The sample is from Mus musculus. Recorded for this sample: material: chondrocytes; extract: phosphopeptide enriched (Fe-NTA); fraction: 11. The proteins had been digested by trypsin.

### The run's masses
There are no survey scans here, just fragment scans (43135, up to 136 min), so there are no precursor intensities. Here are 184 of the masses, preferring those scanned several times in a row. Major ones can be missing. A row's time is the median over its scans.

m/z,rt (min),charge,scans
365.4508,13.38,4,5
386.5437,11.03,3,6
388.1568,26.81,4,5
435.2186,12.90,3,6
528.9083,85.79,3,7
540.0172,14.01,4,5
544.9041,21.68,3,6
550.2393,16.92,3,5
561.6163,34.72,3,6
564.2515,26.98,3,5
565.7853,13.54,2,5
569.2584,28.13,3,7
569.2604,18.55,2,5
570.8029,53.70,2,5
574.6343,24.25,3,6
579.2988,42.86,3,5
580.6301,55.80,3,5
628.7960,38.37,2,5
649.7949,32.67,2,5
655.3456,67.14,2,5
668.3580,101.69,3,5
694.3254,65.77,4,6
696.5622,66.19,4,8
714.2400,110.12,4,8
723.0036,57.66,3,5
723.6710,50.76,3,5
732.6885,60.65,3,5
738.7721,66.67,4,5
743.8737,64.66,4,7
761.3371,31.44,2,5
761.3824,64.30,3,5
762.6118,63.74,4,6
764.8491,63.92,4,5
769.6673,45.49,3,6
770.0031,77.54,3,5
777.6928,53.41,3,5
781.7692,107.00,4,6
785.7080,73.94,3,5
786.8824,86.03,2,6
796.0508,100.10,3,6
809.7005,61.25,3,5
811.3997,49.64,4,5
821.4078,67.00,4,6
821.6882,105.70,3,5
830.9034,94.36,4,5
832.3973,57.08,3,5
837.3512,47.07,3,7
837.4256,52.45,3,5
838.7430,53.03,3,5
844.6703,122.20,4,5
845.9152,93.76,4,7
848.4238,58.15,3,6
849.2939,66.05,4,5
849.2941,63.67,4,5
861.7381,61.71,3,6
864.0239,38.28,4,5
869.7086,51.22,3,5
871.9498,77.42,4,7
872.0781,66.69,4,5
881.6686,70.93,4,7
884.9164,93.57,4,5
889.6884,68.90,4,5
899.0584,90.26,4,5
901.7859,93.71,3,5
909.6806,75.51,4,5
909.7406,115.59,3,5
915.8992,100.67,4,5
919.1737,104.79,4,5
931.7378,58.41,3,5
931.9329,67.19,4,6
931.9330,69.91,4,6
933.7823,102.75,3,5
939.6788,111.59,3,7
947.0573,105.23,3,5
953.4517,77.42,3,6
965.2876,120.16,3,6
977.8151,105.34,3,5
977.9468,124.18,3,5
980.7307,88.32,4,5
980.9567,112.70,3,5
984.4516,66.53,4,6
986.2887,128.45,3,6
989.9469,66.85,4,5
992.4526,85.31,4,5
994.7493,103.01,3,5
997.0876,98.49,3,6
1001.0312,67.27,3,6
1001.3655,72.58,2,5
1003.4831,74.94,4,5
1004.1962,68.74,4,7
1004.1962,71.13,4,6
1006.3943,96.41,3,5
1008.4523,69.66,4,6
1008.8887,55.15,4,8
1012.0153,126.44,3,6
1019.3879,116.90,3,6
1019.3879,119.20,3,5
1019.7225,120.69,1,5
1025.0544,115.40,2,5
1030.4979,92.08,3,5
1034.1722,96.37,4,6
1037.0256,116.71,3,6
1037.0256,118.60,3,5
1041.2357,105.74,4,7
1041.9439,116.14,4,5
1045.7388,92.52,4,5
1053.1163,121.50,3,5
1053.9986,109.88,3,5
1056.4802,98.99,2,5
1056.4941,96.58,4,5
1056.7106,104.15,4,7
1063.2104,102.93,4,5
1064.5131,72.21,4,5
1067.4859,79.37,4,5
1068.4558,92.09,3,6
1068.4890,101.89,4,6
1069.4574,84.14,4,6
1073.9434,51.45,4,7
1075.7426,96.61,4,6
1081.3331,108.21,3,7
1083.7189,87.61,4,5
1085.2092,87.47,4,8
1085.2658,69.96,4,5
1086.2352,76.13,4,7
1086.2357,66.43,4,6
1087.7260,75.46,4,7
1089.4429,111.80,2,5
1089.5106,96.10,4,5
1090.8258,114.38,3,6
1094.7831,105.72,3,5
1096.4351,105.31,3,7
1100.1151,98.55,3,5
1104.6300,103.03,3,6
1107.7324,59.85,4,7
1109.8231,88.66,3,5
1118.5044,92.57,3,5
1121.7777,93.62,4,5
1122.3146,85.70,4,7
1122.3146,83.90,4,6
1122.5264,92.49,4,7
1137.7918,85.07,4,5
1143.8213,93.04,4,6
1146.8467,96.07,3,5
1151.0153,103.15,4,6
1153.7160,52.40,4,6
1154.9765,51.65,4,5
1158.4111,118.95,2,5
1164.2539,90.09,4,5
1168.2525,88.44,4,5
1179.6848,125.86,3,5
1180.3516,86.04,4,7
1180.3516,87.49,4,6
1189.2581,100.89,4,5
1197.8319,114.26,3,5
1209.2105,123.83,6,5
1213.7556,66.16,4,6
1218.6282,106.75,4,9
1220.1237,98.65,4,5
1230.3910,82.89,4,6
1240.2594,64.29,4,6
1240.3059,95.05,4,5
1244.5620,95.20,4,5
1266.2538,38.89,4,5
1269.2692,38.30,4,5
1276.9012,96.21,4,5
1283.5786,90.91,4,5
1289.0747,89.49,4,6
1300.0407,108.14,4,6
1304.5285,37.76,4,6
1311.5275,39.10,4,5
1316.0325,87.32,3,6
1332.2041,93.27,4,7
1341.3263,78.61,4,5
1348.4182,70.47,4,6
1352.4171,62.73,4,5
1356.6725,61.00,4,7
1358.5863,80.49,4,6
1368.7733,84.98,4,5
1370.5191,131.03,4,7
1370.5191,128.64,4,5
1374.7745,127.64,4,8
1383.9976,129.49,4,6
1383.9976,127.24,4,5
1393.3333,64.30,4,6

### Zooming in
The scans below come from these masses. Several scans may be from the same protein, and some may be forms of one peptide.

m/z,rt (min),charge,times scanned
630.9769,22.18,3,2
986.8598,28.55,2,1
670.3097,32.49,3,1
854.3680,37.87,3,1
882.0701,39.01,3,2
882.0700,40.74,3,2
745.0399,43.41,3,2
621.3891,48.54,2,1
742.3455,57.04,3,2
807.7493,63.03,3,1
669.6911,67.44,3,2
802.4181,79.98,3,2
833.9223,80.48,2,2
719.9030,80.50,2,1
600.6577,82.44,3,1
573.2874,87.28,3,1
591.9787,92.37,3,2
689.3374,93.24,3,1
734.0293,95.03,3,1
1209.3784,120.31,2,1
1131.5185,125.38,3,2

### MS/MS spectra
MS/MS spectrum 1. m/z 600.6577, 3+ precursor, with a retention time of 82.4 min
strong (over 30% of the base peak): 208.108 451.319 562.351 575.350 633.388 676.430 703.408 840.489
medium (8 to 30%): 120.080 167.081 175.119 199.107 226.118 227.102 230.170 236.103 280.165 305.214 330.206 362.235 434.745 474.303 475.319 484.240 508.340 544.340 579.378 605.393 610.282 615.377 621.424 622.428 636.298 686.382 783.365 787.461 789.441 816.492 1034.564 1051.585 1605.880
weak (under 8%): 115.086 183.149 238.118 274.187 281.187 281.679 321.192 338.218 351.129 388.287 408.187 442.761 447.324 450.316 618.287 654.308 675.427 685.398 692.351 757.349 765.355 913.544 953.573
Annotated peaks: y1 +R at 175.119 | y2 +V at 274.187 | y4 +SI at 474.303 | y5 +T at 575.350 | y6 +Q at 703.408 | y7 +L at 816.492 | y8 +P at 913.544 | b1 +[+304.2071]-G at 362.235 | b2 +I at 475.319 | b3 +S at 562.351 | b4 +A at 633.388 | y6-H2O at 685.398 | y6-NH3 at 686.382 | b3-H2O at 544.340 | b4-H2O at 615.377 | b6-H3PO4 at 789.441 | a2 at 447.324 | a4 at 605.393 | tag ion at 305.214
Suggested sequence: [+304.2071]-GISASS[+79.9663]PLQTSIVR
Reliability: 0.80
Close rivals: [+304.2071]-GISAS[+79.9663]SPLQTSIVR - 0.20

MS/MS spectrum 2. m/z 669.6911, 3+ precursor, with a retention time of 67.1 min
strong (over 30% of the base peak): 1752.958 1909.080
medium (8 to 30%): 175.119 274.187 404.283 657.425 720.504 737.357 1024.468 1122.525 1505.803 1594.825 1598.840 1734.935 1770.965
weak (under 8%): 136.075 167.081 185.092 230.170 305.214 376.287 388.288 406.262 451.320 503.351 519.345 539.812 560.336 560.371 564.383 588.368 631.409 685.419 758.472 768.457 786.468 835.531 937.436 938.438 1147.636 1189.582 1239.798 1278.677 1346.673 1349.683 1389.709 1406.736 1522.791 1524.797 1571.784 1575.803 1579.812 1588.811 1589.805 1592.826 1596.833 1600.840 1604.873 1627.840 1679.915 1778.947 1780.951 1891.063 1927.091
Annotated peaks: y1 +R at 175.119 | y3 +IK[+304.2071] at 720.504 | y4 +D at 835.531 | y6²⁺ +NE at 539.812 | b1 +[+304.2071]-V at 404.283 | b2 +V at 503.351 | b3 +Q at 631.409 | y7-H3PO4 at 1147.636 | y8-H3PO4 at 1278.677 | y9-H3PO4 at 1406.736 | y10-H3PO4 at 1505.803 | b8-H3PO4 at 1189.582 | a1 at 376.287 | tag ion at 305.214
Suggested sequence: [+304.2071]-VVQMS[+79.9663]NEDIK[+304.2071]R
Reliability: 0.99

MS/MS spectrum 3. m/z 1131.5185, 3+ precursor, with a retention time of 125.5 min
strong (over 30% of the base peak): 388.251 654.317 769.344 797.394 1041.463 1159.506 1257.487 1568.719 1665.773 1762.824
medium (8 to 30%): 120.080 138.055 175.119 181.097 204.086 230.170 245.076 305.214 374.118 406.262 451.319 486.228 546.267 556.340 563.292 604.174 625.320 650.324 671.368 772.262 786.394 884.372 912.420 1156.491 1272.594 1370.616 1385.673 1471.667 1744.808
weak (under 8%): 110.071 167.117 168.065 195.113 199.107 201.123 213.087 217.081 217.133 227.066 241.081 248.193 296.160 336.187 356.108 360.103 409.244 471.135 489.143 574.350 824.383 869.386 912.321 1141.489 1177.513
Annotated peaks: y1 +R at 175.119 | y5 at 563.292 | y6 +S at 650.324 | y7 +F at 797.394 | y8 +D at 912.420 | y9 +E at 1041.463 | y10 +D at 1156.491 | y12 +LT at 1370.616 | y13 +T at 1471.667 | y14 +P at 1568.719 | y15 +P at 1665.773 | y16 +P at 1762.824 | b1 +[+304.2071]-T[+79.9663] at 486.228 | b3 +PA at 654.317 | b4 +D at 769.344 | b5 +D at 884.372 | b8 +EED at 1257.487 | y5-NH3 at 546.267 | y15-H2O²⁺ at 824.383 | y16-H2O at 1744.808 | b3-H3PO4 at 556.340 | b4-H3PO4 at 671.368 | b5-H3PO4 at 786.394 | b8-H3PO4 at 1159.506 | b9-H3PO4 at 1272.594 | b10-H3PO4 at 1385.673 | PP-CO internal at 167.117 | PT-H2O internal at 181.097 | PP internal at 195.113 | PT internal at 199.107 | TD internal at 217.081 | DE-H2O internal at 227.066 | DE internal at 245.076 | PPT internal at 296.160 | DEE-H2O internal at 356.108 | DDE internal at 360.103 | DEE internal at 374.118 | PPTL internal at 409.244 | DDEE internal at 489.143 | PPTLTD internal at 625.320 | F immonium at 120.080 | tag ion at 305.214
Suggested sequence: [+304.2071]-T[+79.9663]PADDEEDILFPPPTLTDEDFSPFGSR
Reliability: 0.99

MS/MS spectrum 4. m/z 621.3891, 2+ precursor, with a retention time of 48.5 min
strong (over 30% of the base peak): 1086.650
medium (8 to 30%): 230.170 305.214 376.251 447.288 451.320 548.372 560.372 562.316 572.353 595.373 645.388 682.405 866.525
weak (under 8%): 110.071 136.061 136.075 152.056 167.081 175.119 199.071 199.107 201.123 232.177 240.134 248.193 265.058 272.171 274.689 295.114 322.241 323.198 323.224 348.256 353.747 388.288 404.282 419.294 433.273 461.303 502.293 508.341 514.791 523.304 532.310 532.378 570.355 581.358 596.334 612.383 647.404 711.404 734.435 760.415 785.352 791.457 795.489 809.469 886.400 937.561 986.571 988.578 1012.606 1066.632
Annotated peaks: y1 +K[+304.2071] at 451.320 | y2 +G at 508.341 | y3 +S at 595.373 | y4 +S at 682.405 | y5 +I at 795.489 | y6 +A at 866.525 | b1 +[+304.2071]-A at 376.251 | b2 +A at 447.288 | b3 +I at 560.372 | b4 +S at 647.404 | b5 +S at 734.435 | b6 +G at 791.457 | a1 at 348.256 | a2 at 419.294 | a3 at 532.378 | precursor-H2O²⁺ at 612.383 | tag ion at 305.214
Suggested sequence: [+304.2071]-AAISSGK[+304.2071]
Reliability: 0.99

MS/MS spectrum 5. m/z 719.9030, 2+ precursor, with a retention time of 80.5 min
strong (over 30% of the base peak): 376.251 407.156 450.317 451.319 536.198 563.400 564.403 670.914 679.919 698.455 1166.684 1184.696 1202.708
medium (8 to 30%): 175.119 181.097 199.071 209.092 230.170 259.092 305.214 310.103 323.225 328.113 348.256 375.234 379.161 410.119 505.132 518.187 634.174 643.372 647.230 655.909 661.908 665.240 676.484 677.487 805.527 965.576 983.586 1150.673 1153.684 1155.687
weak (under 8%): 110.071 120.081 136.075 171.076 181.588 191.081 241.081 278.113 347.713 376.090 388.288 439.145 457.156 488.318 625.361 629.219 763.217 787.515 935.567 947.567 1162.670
Annotated peaks: y1 +R at 175.119 | y3 +TV at 375.234 | y4 +L at 488.318 | y6 +PL at 698.455 | b1 +[+304.2071]-A at 376.251 | y9-H3PO4 at 965.576 | b4-H3PO4 at 643.372 | a1 at 348.256 | precursor-H3PO4²⁺ at 670.914 | tag ion at 305.214
Suggested sequence: [+304.2071]-APST[+79.9663]PLLTVR
Reliability: 0.65
Close rivals: [+304.2071]-APS[+79.9663]TPLLTVR - 0.30

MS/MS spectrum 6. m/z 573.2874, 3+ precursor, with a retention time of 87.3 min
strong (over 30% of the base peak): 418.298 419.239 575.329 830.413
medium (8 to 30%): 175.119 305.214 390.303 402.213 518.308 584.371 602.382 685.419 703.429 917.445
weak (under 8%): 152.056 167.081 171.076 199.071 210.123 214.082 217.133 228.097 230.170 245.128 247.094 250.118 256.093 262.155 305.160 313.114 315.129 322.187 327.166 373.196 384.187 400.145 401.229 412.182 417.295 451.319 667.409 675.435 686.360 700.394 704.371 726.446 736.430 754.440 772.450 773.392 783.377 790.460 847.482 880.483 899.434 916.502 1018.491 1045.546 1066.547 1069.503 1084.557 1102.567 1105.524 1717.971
Annotated peaks: y1 +R at 175.119 | y2 +F at 322.187 | y3 +P at 419.239 | y3²⁺ at 210.123 | y4 +V at 518.308 | y5 +G at 575.329 | y6 +E at 704.371 | b1 +[+304.2071]-L at 418.298 | b3 +PS at 602.382 | b4 +T at 703.429 | b5 +S at 790.460 | b6 +G at 847.482 | y2-NH3 at 305.160 | y3-H2O at 401.229 | y3-NH3 at 402.213 | y6-H2O at 686.360 | y7-H3PO4 at 773.392 | y8-H3PO4 at 830.413 | y9-H3PO4 at 917.445 | y10-H3PO4 at 1018.491 | y11-H3PO4 at 1105.524 | b3-H2O at 584.371 | b4-H2O at 685.419 | b5-H2O at 772.450 | b7-H3PO4 at 916.502 | b8-H3PO4 at 1045.546 | b9-H3PO4 at 1102.567 | a1 at 390.303 | a4 at 675.435 | PF-CO internal at 217.133 | PF internal at 245.128 | tag ion at 305.214
Suggested sequence: [+304.2071]-LPSTSGS[+79.9663]EGVPFR
Reliability: 0.99

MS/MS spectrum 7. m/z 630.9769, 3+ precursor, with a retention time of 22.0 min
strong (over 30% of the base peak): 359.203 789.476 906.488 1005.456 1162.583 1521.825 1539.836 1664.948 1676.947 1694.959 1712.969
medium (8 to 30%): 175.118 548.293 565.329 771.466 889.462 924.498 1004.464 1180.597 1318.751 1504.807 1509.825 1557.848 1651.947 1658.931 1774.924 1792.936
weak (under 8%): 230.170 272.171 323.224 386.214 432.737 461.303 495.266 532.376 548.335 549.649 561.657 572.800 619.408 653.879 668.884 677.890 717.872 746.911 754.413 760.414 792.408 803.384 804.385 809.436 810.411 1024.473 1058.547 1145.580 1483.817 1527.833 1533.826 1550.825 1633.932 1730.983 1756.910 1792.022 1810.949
Annotated peaks: no assignments
Suggested sequence: not identified

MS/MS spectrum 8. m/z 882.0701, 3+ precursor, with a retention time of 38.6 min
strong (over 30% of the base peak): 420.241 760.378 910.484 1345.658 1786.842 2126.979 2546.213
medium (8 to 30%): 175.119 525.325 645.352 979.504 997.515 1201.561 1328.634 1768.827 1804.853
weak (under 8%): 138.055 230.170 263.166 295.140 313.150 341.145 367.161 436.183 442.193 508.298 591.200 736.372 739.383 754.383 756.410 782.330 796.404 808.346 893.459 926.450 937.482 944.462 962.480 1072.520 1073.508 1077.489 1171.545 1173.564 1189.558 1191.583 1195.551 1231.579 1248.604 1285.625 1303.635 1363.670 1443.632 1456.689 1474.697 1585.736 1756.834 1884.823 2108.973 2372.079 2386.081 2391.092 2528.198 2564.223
Annotated peaks: y1 +R at 175.119 | y4 +PPR at 525.325 | y4²⁺ at 263.166 | y7 +GSS at 756.410 | y9 +PG at 910.484 | y10 +S[+79.9663] at 1077.489 | y14 at 1443.632 | y18 at 1884.823 | b1 +[+304.2071]-D at 420.241 | b3 +PQ at 645.352 | b4 +D at 760.378 | b6 +PS at 944.462 | b7 +Q at 1072.520 | b8 +E at 1201.561 | y4-NH3 at 508.298 | y7-NH3 at 739.383 | y8-NH3 at 796.404 | y9-NH3 at 893.459 | y10-H3PO4 at 979.504 | y12-H3PO4 at 1191.583 | y13-H3PO4 at 1248.604 | y14-H3PO4 at 1345.658 | y15-H3PO4 at 1474.697 | y18-H3PO4 at 1786.842 | y21-H3PO4 at 2126.979 | b6-H2O at 926.450 | a8 at 1173.564 | PSQ-H2O internal at 295.140 | PSQ internal at 313.150 | PQD internal at 341.145 | PGPD internal at 367.161 | PSQE internal at 442.193
Suggested sequence: [+304.2071]-DPQDPSQEPGPDS[+79.9663]PGGSSPPRR
Reliability: 0.99

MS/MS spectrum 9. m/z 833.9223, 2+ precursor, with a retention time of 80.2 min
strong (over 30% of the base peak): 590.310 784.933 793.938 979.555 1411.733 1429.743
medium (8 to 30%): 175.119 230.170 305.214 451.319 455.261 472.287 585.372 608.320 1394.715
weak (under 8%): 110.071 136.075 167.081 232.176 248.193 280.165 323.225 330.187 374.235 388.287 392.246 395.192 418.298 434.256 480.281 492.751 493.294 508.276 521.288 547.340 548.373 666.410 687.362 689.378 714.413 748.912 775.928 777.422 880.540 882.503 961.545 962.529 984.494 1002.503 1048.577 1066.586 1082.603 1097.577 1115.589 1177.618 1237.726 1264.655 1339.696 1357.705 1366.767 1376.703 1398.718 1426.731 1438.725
Annotated peaks: y1 +R at 175.119 | y4 +PSL at 472.287 | y5 +L at 585.372 | y6 +E at 714.413 | y8 +PA at 882.503 | y9 +P at 979.555 | b1 +[+304.2071]-S at 392.246 | b2 +E at 521.288 | y4-NH3 at 455.261 | y9-H2O at 961.545 | y9-NH3 at 962.529 | y10-H3PO4 at 1048.577 | y11-H3PO4 at 1177.618 | b3-H3PO4 at 590.310 | b4-H3PO4 at 687.362 | b7-H3PO4 at 984.494 | b8-H3PO4 at 1097.577 | a2 at 493.294 | precursor-H3PO4²⁺ at 784.933 | PPAE internal at 395.192 | PPAEL internal at 508.276 | tag ion at 305.214
Suggested sequence: [+304.2071]-SES[+79.9663]PPAELPSLR
Reliability: 0.99

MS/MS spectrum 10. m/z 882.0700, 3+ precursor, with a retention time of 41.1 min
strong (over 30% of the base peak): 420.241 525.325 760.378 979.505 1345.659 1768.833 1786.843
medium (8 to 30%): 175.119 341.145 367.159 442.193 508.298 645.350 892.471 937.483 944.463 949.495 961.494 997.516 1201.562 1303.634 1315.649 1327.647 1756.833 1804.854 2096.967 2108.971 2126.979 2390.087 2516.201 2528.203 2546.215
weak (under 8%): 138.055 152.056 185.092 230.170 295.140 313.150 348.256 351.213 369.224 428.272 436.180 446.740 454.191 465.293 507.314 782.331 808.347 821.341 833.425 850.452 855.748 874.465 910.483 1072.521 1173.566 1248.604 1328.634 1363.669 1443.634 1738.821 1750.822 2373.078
Same precursor as scan 8, but 2 min later. A modification may sit on another residue here, which would move the fragments between the two sites. Recurring here: scan 8's b3, b4, b6, b7, b8, y1, y4 and y14.
Annotated peaks: y1 +R at 175.119 | y3 +PR at 428.272 | y4 +P at 525.325 | y14 at 1443.634 | b1 +[+304.2071]-D at 420.241 | b3 +PQ at 645.350 | b4 +D at 760.378 | b6 +PS at 944.463 | b7 +Q at 1072.521 | b8 +E at 1201.562 | y4-H2O at 507.314 | y4-NH3 at 508.298 | y9-H3PO4 at 892.471 | y9-H3PO4²⁺ at 446.740 | y10-H3PO4 at 979.505 | y13-H3PO4 at 1248.604 | y14-H3PO4 at 1345.659 | y18-H3PO4 at 1786.843 | y21-H3PO4 at 2126.979 | a8 at 1173.566 | PS internal at 185.092 | PSQ-H2O internal at 295.140 | PSQ internal at 313.150 | PQD internal at 341.145 | PPR internal at 351.213 | PGPD internal at 367.159 | PSQE internal at 442.193 | PGPDS internal at 454.191
Suggested sequence: [+304.2071]-DPQDPSQEPGPDSPGGSS[+79.9663]PPRR
Reliability: 0.85
Close rivals: [+304.2071]-DPQDPSQEPGPDSPGGS[+79.9663]SPPRR - 0.10

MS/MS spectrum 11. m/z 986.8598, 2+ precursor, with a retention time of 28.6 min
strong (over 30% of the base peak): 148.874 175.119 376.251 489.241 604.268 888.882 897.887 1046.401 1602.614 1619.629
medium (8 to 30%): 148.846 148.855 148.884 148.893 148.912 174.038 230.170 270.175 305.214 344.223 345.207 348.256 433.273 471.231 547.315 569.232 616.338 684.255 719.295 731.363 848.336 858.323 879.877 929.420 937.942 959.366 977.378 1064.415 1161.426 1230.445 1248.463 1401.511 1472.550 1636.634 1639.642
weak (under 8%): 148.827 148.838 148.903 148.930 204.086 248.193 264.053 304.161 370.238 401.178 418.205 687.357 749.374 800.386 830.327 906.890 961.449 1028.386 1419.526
Annotated peaks: y1 +R at 175.119 | y2 +E at 304.161 | y3 +N at 418.205 | y4 +A at 489.241 | y5 +D at 604.268 | y6 +D at 719.295 | y7 +E at 848.336 | y8 +E at 977.378 | b1 +[+304.2071]-A at 376.251 | b2 +G at 433.273 | b3 +N at 547.315 | y3-NH3 at 401.178 | y4-H2O at 471.231 | y7-H2O at 830.327 | y8-H2O at 959.366 | y9-H3PO4 at 1046.401 | y10-H3PO4 at 1161.426 | b4-H3PO4 at 616.338 | b5-H3PO4 at 731.363 | a1 at 348.256 | tag ion at 305.214
Suggested sequence: [+304.2071]-AGNS[+79.9663]DS[+79.9663]EEDDANER
Reliability: 0.99

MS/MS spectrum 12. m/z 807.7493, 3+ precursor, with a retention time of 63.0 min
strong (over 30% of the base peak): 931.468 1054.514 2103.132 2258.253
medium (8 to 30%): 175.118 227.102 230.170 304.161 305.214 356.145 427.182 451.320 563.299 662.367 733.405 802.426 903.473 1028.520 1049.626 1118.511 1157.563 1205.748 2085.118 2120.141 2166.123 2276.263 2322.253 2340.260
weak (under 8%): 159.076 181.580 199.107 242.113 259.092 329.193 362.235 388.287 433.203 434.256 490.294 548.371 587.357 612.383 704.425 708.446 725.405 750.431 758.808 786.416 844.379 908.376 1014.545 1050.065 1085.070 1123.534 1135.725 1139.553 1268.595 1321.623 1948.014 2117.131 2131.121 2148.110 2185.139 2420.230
Annotated peaks: y1 +R at 175.118 | y2 +E at 304.161 | y3 +E at 433.203 | y7 at 908.376 | y9 +PL at 1118.511 | b1 +[+304.2071]-G at 362.235 | b2 +Q at 490.294 | b4 +LT at 704.425 | y7-CH4SO at 844.379 | y9-CH4SO at 1054.514 | b6-H3PO4 at 1205.748 | b8-H3PO4²⁺ at 708.446 | precursor-CH4SO³⁺ at 786.416 | tag ion at 305.214
Suggested sequence: [+304.2071]-GQLTK[+304.2071]S[+79.9663]PLAQM[+15.9949]EEER
Reliability: 0.90

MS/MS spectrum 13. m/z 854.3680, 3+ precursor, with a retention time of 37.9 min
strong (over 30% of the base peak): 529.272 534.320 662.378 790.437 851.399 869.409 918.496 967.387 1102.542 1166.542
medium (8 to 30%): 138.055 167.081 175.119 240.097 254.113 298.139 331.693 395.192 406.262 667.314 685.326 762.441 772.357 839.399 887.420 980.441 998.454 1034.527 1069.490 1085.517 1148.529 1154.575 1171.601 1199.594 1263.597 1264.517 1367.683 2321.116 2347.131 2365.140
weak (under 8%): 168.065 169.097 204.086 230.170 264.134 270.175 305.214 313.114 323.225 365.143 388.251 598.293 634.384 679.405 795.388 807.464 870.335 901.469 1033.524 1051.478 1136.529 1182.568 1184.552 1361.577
Annotated peaks: y1 +R at 175.119 | y4 +PQE at 529.272 | y7 +SSS[+79.9663] at 870.335 | y8 +P at 967.387 | y11 +PAE at 1264.517 | y12 +P at 1361.577 | b1 +[+304.2071]-T at 406.262 | b2 +Q at 534.320 | b3 +Q at 662.378 | b4 +Q at 790.437 | b5 +Q at 918.496 | b6 +D at 1033.524 | y5-H3PO4 at 598.293 | y6-H3PO4 at 685.326 | y7-H3PO4 at 772.357 | y8-H3PO4 at 869.409 | y9-H3PO4 at 998.454 | y10-H3PO4 at 1069.490 | y11-H3PO4 at 1166.542 | y12-H3PO4 at 1263.597 | b5-NH3 at 901.469 | b7-H3PO4 at 1102.542 | b8-H3PO4 at 1199.594 | b10-H3PO4 at 1367.683 | a3 at 634.384 | a4 at 762.441 | PA internal at 169.097 | PAE internal at 298.139 | PPAE internal at 395.192 | tag ion at 305.214
Suggested sequence: [+304.2071]-TQQQQDS[+79.9663]PPAEPSSS[+79.9663]PQER
Reliability: 0.98

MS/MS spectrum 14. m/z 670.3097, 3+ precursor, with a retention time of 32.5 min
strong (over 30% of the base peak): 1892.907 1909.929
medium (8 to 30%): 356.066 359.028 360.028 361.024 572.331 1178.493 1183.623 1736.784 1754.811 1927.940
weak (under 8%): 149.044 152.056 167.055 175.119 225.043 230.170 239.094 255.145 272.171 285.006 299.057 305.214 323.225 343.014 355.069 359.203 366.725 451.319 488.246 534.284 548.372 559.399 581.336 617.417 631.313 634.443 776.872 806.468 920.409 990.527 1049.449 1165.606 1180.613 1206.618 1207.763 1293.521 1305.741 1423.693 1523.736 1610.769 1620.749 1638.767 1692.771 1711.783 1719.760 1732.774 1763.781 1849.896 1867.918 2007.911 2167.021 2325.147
Annotated peaks: y1 +R at 175.119 | y2 +P at 272.171 | y3 +S at 359.203 | y4 +E at 488.246 | b2 +[+304.2071]-RR at 617.417 | b3²⁺ +D at 366.725 | b5 +EE at 990.527 | y2-NH3 at 255.145 | y8-H3PO4 at 920.409 | y9-H3PO4 at 1049.449 | y10-H3PO4 at 1178.493 | y11-H3PO4 at 1293.521 | b7-H3PO4 at 1206.618 | b11-H3PO4 at 1638.767 | precursor at 2007.911 | tag ion at 305.214
Suggested sequence: [+304.2071]-RRDEEFS[+79.9663]SEESPR as its M+1 isotope
Reliability: 0.55
Close rivals: [+304.2071]-RRDEEFSS[+79.9663]EESPR as its M+1 isotope - 0.35

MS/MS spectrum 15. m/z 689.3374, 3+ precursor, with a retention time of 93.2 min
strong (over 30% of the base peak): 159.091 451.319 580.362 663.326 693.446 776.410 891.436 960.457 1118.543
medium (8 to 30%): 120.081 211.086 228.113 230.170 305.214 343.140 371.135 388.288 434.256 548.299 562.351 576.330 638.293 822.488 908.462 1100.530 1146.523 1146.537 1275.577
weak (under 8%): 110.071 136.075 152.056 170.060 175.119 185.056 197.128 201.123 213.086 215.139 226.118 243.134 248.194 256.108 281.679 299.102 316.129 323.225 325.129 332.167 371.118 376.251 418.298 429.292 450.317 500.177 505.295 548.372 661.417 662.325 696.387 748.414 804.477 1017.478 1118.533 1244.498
Annotated peaks: y1 +K[+304.2071] at 451.319 | y2 +E at 580.362 | y3 +L at 693.446 | y4 +E at 822.488 | b1 +[+304.2071]-E at 434.256 | b2 +N at 548.299 | b3 +D at 663.326 | b4 +L at 776.410 | b5 +D at 891.436 | y2-H2O at 562.351 | y2-H2O²⁺ at 281.679 | y4-H2O at 804.477 | b6-H3PO4 at 960.457 | b7-H3PO4 at 1146.537 | b8-H3PO4 at 1275.577 | a4 at 748.414 | EL-CO internal at 215.139 | EL internal at 243.134 | WE internal at 316.129 | W immonium at 159.091 | tag ion at 305.214
Suggested sequence: [+304.2071]-ENDLDS[+79.9663]WELEK[+304.2071]
Reliability: 0.99

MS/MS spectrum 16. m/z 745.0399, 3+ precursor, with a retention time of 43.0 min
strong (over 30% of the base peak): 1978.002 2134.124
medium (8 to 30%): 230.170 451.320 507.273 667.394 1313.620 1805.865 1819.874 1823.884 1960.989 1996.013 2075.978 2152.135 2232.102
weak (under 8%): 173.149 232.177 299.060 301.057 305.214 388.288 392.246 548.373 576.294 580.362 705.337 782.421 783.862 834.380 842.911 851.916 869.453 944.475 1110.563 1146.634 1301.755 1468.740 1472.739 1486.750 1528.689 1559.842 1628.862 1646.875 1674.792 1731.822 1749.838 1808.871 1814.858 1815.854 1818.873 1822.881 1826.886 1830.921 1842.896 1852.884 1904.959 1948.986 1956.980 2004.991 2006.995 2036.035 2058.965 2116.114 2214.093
Annotated peaks: y1 +K[+304.2071] at 451.320 | y2 +E at 580.362 | y3 +S at 667.394 | y4 +D at 782.421 | y5 +S at 869.453 | y6 +K[+304.2071] at 1301.755 | y8 +EE at 1559.842 | b1 +[+304.2071]-S at 392.246 | b2 +D at 507.273 | b8²⁺ at 783.862 | y9-H3PO4 at 1628.862 | b3-H3PO4 at 576.294 | b4-H3PO4 at 705.337 | b5-H3PO4 at 834.380 | b8-H3PO4 at 1468.740 | b10-H3PO4²⁺ at 842.911 | tag ion at 305.214
Suggested sequence: [+304.2071]-SDS[+79.9663]EEK[+304.2071]SDSEK[+304.2071]
Reliability: 0.99

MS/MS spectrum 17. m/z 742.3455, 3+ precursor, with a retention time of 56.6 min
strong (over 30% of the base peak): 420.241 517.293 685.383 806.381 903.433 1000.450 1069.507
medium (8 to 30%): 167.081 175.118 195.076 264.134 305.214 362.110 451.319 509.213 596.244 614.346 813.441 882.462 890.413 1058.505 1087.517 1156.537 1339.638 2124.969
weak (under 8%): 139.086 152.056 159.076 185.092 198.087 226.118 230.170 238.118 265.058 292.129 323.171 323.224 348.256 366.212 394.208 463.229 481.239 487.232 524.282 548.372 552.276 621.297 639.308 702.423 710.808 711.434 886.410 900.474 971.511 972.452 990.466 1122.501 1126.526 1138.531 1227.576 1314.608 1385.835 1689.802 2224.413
Annotated peaks: y1 +R at 175.118 | y4 +SC[+57.0215]S at 509.213 | y5 +S at 596.244 | y7 +PL at 806.381 | y8 +P at 903.433 | y9 +S at 990.466 | y10 +P at 1087.517 | b1 +[+304.2071]-D at 420.241 | b2 +P at 517.293 | b3 +P at 614.346 | b4 +A at 685.383 | b6 +GA at 813.441 | b7 +S at 900.474 | b8 +A at 971.511 | y8-NH3 at 886.410 | y9-H2O at 972.452 | y10-H2O at 1069.507 | y11-H3PO4 at 1156.537 | y12-H3PO4 at 1227.576 | y13-H3PO4 at 1314.608 | b7-H2O at 882.462 | AS internal at 159.076 | PS-H2O internal at 167.081 | PS internal at 185.092 | PAG internal at 226.118 | S[+79.9663]P internal at 265.058 | PPAG internal at 323.171 | PPAGA internal at 394.208 | PPAGAS internal at 481.239 | tag ion at 305.214
Suggested sequence: [+304.2071]-DPPAGASAS[+79.9663]PSPPLSSC[+57.0215]SR
Reliability: 0.95

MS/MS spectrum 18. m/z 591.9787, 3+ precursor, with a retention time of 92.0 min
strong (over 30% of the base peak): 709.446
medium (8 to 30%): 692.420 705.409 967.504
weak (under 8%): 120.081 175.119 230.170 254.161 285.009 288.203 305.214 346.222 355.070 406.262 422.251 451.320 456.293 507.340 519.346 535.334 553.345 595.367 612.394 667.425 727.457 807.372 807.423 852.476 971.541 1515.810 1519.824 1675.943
Annotated peaks: y1 +R at 175.119 | y2 +I at 288.203 | y6 at 807.423 | b1 +[+304.2071]-T at 406.262 | b2 +L at 519.346 | b4 +AD at 705.409 | b5 +F at 852.476 | b6 +D at 967.504 | y4-H3PO4 at 456.293 | y5-H3PO4 at 612.394 | y6-H3PO4 at 709.446 | y8-H3PO4 at 971.541 | PR internal at 254.161 | F immonium at 120.081 | tag ion at 305.214
Suggested sequence: [+304.2071]-TLADFDPRVS[+79.9663]IR
Reliability: 0.99

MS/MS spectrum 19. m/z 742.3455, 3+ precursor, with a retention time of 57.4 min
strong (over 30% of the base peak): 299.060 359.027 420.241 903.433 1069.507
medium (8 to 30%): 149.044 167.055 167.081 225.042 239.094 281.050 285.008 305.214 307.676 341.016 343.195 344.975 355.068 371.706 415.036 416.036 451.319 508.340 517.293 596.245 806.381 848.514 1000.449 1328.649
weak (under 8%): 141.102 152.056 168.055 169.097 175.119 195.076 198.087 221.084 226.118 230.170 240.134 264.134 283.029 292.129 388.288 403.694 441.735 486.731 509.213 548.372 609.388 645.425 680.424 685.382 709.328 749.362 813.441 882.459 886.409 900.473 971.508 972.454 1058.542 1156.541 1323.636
The same precursor as scan 17. A modification may sit on another residue here, which would move the fragments between the two sites. Shared peaks include scan 17's b6, b7, b8, y1, y4, y5, y7 and y8.
Annotated peaks: y1 +R at 175.119 | y4 +SC[+57.0215]S at 509.213 | y5 +S at 596.245 | y6 +L at 709.328 | y7 +P at 806.381 | y7²⁺ at 403.694 | y8 +P at 903.433 | b1 +[+304.2071]-D at 420.241 | b2 +P at 517.293 | b4 +PA at 685.382 | b6 +GA at 813.441 | b7 +S at 900.473 | b8 +A at 971.508 | b9 +S at 1058.542 | y8-NH3 at 886.409 | y9-H3PO4 at 972.454 | y9-H3PO4²⁺ at 486.731 | y10-H3PO4 at 1069.507 | y11-H3PO4 at 1156.541 | b7-H2O at 882.459 | PAG internal at 226.118 | tag ion at 305.214
Suggested sequence: [+304.2071]-DPPAGASASPS[+79.9663]PPLSSC[+57.0215]SR
Reliability: 0.99

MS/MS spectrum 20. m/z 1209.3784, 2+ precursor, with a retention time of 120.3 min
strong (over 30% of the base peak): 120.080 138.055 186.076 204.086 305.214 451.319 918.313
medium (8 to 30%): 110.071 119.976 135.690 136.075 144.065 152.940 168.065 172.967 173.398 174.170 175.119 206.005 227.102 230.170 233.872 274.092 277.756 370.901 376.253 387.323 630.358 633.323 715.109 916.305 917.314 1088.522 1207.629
Annotated peaks: no assignments
Suggested sequence: unknown

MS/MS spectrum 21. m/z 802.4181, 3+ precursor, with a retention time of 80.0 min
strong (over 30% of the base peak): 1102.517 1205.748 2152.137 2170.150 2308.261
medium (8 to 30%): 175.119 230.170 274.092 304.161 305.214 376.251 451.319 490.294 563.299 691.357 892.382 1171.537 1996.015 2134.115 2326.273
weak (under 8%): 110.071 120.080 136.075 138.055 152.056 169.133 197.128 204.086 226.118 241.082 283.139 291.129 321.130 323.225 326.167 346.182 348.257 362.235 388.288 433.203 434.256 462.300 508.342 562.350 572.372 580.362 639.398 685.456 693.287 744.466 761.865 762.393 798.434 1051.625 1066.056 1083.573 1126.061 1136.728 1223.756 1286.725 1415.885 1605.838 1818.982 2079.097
Relative to scan 12, the neutral mass is about 15.99 Da lighter. Recurring here: that scan's b1, b2, y1, y2 and y3. Shifted by that mass: that scan's y7 to 892.382, y9 to 1102.517.
Annotated peaks: y1 +R at 175.119 | y2 +E at 304.161 | y3 +E at 433.203 | y5 +ME at 693.287 | y7 +AQ at 892.382 | y9 +PL at 1102.517 | b1 +[+304.2071]-G at 362.235 | b2 +Q at 490.294 | b5 +LTK[+304.2071] at 1136.728 | y10-H3PO4 at 1171.537 | b6-H3PO4 at 1205.748 | b8-H3PO4 at 1415.885 | a2 at 462.300 | tag ion at 305.214
Suggested sequence: [+304.2071]-GQLTK[+304.2071]S[+79.9663]PLAQMEEER
Reliability: 0.99

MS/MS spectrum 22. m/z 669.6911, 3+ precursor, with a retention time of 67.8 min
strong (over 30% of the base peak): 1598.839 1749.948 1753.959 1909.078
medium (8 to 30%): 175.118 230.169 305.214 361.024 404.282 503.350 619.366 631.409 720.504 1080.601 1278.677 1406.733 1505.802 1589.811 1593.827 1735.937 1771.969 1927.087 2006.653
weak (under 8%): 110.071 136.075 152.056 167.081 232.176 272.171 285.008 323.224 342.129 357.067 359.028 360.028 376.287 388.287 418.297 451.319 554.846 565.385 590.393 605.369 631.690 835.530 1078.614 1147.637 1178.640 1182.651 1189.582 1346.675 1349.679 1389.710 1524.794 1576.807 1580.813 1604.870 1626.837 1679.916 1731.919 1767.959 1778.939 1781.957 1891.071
The same precursor as scan 2. Recurring here: scan 2's b1, b2, b3, y1, y3 and y4.
Annotated peaks: y1 +R at 175.118 | y3 +IK[+304.2071] at 720.504 | y4 +D at 835.530 | y6 +NE at 1078.614 | b1 +[+304.2071]-V at 404.282 | b2 +V at 503.350 | b3 +Q at 631.409 | y2-NH3 at 590.393 | y7-H3PO4 at 1147.637 | y8-H3PO4 at 1278.677 | y9-H3PO4 at 1406.733 | y10-H3PO4 at 1505.802 | b8-H3PO4 at 1189.582 | a1 at 376.287 | tag ion at 305.214
Suggested sequence: [+304.2071]-VVQMS[+79.9663]NEDIK[+304.2071]R
Reliability: 0.99

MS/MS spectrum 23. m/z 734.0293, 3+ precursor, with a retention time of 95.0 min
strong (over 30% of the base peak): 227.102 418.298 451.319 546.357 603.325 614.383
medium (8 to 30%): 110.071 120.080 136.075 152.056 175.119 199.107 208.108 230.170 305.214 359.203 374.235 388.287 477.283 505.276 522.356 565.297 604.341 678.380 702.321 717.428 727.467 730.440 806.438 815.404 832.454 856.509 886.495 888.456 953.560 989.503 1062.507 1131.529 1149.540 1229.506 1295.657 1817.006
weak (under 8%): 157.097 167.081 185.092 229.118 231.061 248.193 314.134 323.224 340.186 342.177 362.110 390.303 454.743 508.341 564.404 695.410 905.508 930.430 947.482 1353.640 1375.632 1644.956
Annotated peaks: y1 +K[+304.2071] at 451.319 | y2 +Y at 614.383 | y3 +I at 727.467 | y4 +E at 856.509 | y5 +P at 953.560 | y5²⁺ at 477.283 | b3 +[+304.2071]-S[+79.9663]MV at 702.321 | b4 +L at 815.404 | b5 +D at 930.430 | b2-H3PO4 at 505.276 | b3-H3PO4 at 604.341 | b4-H3PO4 at 717.428 | b5-H3PO4 at 832.454 | b6-H3PO4 at 947.482 | b7-H3PO4 at 1062.507 | b8-H3PO4 at 1149.540 | b8-H2O at 1229.506 | b10-H3PO4 at 1375.632 | SPE internal at 314.134 | PEI internal at 340.186 | Y immonium at 136.075 | tag ion at 305.214
Suggested sequence: [+304.2071]-S[+79.9663]MVLDDDSPEIYK[+304.2071]
Reliability: 0.99

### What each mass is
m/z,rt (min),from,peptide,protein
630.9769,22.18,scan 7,unknown,-
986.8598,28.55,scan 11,[+304.2071]-AGNS[+79.9663]DS[+79.9663]EEDDANER,Washc2
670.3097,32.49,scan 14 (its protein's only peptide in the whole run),[+304.2071]-RRDEEFS[+79.9663]SEESPR as its M+1 isotope (site uncertain),Ino80 (rests on one peptide)
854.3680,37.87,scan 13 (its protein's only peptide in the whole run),[+304.2071]-TQQQQDS[+79.9663]PPAEPSSS[+79.9663]PQER,RIKEN cDNA 2900026A02 gene (A0A1B0GR85) (rests on one peptide)
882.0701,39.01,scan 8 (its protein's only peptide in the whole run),[+304.2071]-DPQDPSQEPGPDS[+79.9663]PGGSSPPRR,Piezo1 (rests on one peptide)
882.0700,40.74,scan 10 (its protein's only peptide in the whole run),[+304.2071]-DPQDPSQEPGPDSPGGSS[+79.9663]PPRR (site uncertain),Piezo1 (rests on one peptide)
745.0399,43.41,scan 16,[+304.2071]-SDS[+79.9663]EEK[+304.2071]SDSEK[+304.2071],Sec62
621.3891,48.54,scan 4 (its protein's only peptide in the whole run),[+304.2071]-AAISSGK[+304.2071],Chd3 (rests on one peptide)
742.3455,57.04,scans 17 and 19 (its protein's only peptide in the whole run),[+304.2071]-DPPAGASASPS[+79.9663]PPLSSC[+57.0215]SR,Pkd2 (rests on one peptide)
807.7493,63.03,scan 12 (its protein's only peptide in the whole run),[+304.2071]-GQLTK[+304.2071]S[+79.9663]PLAQM[+15.9949]EEER,Septin7 (rests on one peptide)
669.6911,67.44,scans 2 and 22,[+304.2071]-VVQMS[+79.9663]NEDIK[+304.2071]R,Epha2
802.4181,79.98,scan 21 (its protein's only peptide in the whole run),[+304.2071]-GQLTK[+304.2071]S[+79.9663]PLAQMEEER,Septin7 (rests on one peptide)
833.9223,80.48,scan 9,[+304.2071]-SES[+79.9663]PPAELPSLR,Trip12
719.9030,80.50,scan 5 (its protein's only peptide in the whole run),[+304.2071]-APST[+79.9663]PLLTVR (site uncertain),Eif2a (rests on one peptide)
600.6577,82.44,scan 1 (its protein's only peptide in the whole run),[+304.2071]-GISASS[+79.9663]PLQTSIVR (site uncertain),Ino80 (rests on one peptide)
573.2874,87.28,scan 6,[+304.2071]-LPSTSGS[+79.9663]EGVPFR,Epha2
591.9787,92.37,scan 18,[+304.2071]-TLADFDPRVS[+79.9663]IR,Epha2
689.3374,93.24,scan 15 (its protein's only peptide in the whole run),[+304.2071]-ENDLDS[+79.9663]WELEK[+304.2071],C2cd2 (rests on one peptide)
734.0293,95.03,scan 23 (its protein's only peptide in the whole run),[+304.2071]-S[+79.9663]MVLDDDSPEIYK[+304.2071],Nexn (rests on one peptide)
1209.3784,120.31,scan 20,unknown,-
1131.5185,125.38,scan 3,[+304.2071]-T[+79.9663]PADDEEDILFPPPTLTDEDFSPFGSR,Washc2

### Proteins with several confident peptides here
- Scans 1 and 14: 2 peptides of Chromatin-remodeling ATPase INO80 (Ino80, Q6ZPV2). These scans cover residues 232-244 and 1488-1501 of its 1559 residues.
- Scans 2, 6, 18 and 22: 3 peptides of Ephrin type-A receptor 2 (Epha2, Q03145). These scans cover residues 884-908 and 937-947 of its 977 residues.
- Scans 3 and 11: 2 peptides of WASH complex subunit 2 (Washc2, Q6PGL7). These scans cover residues 154-167 and 322-348 of its 1334 residues.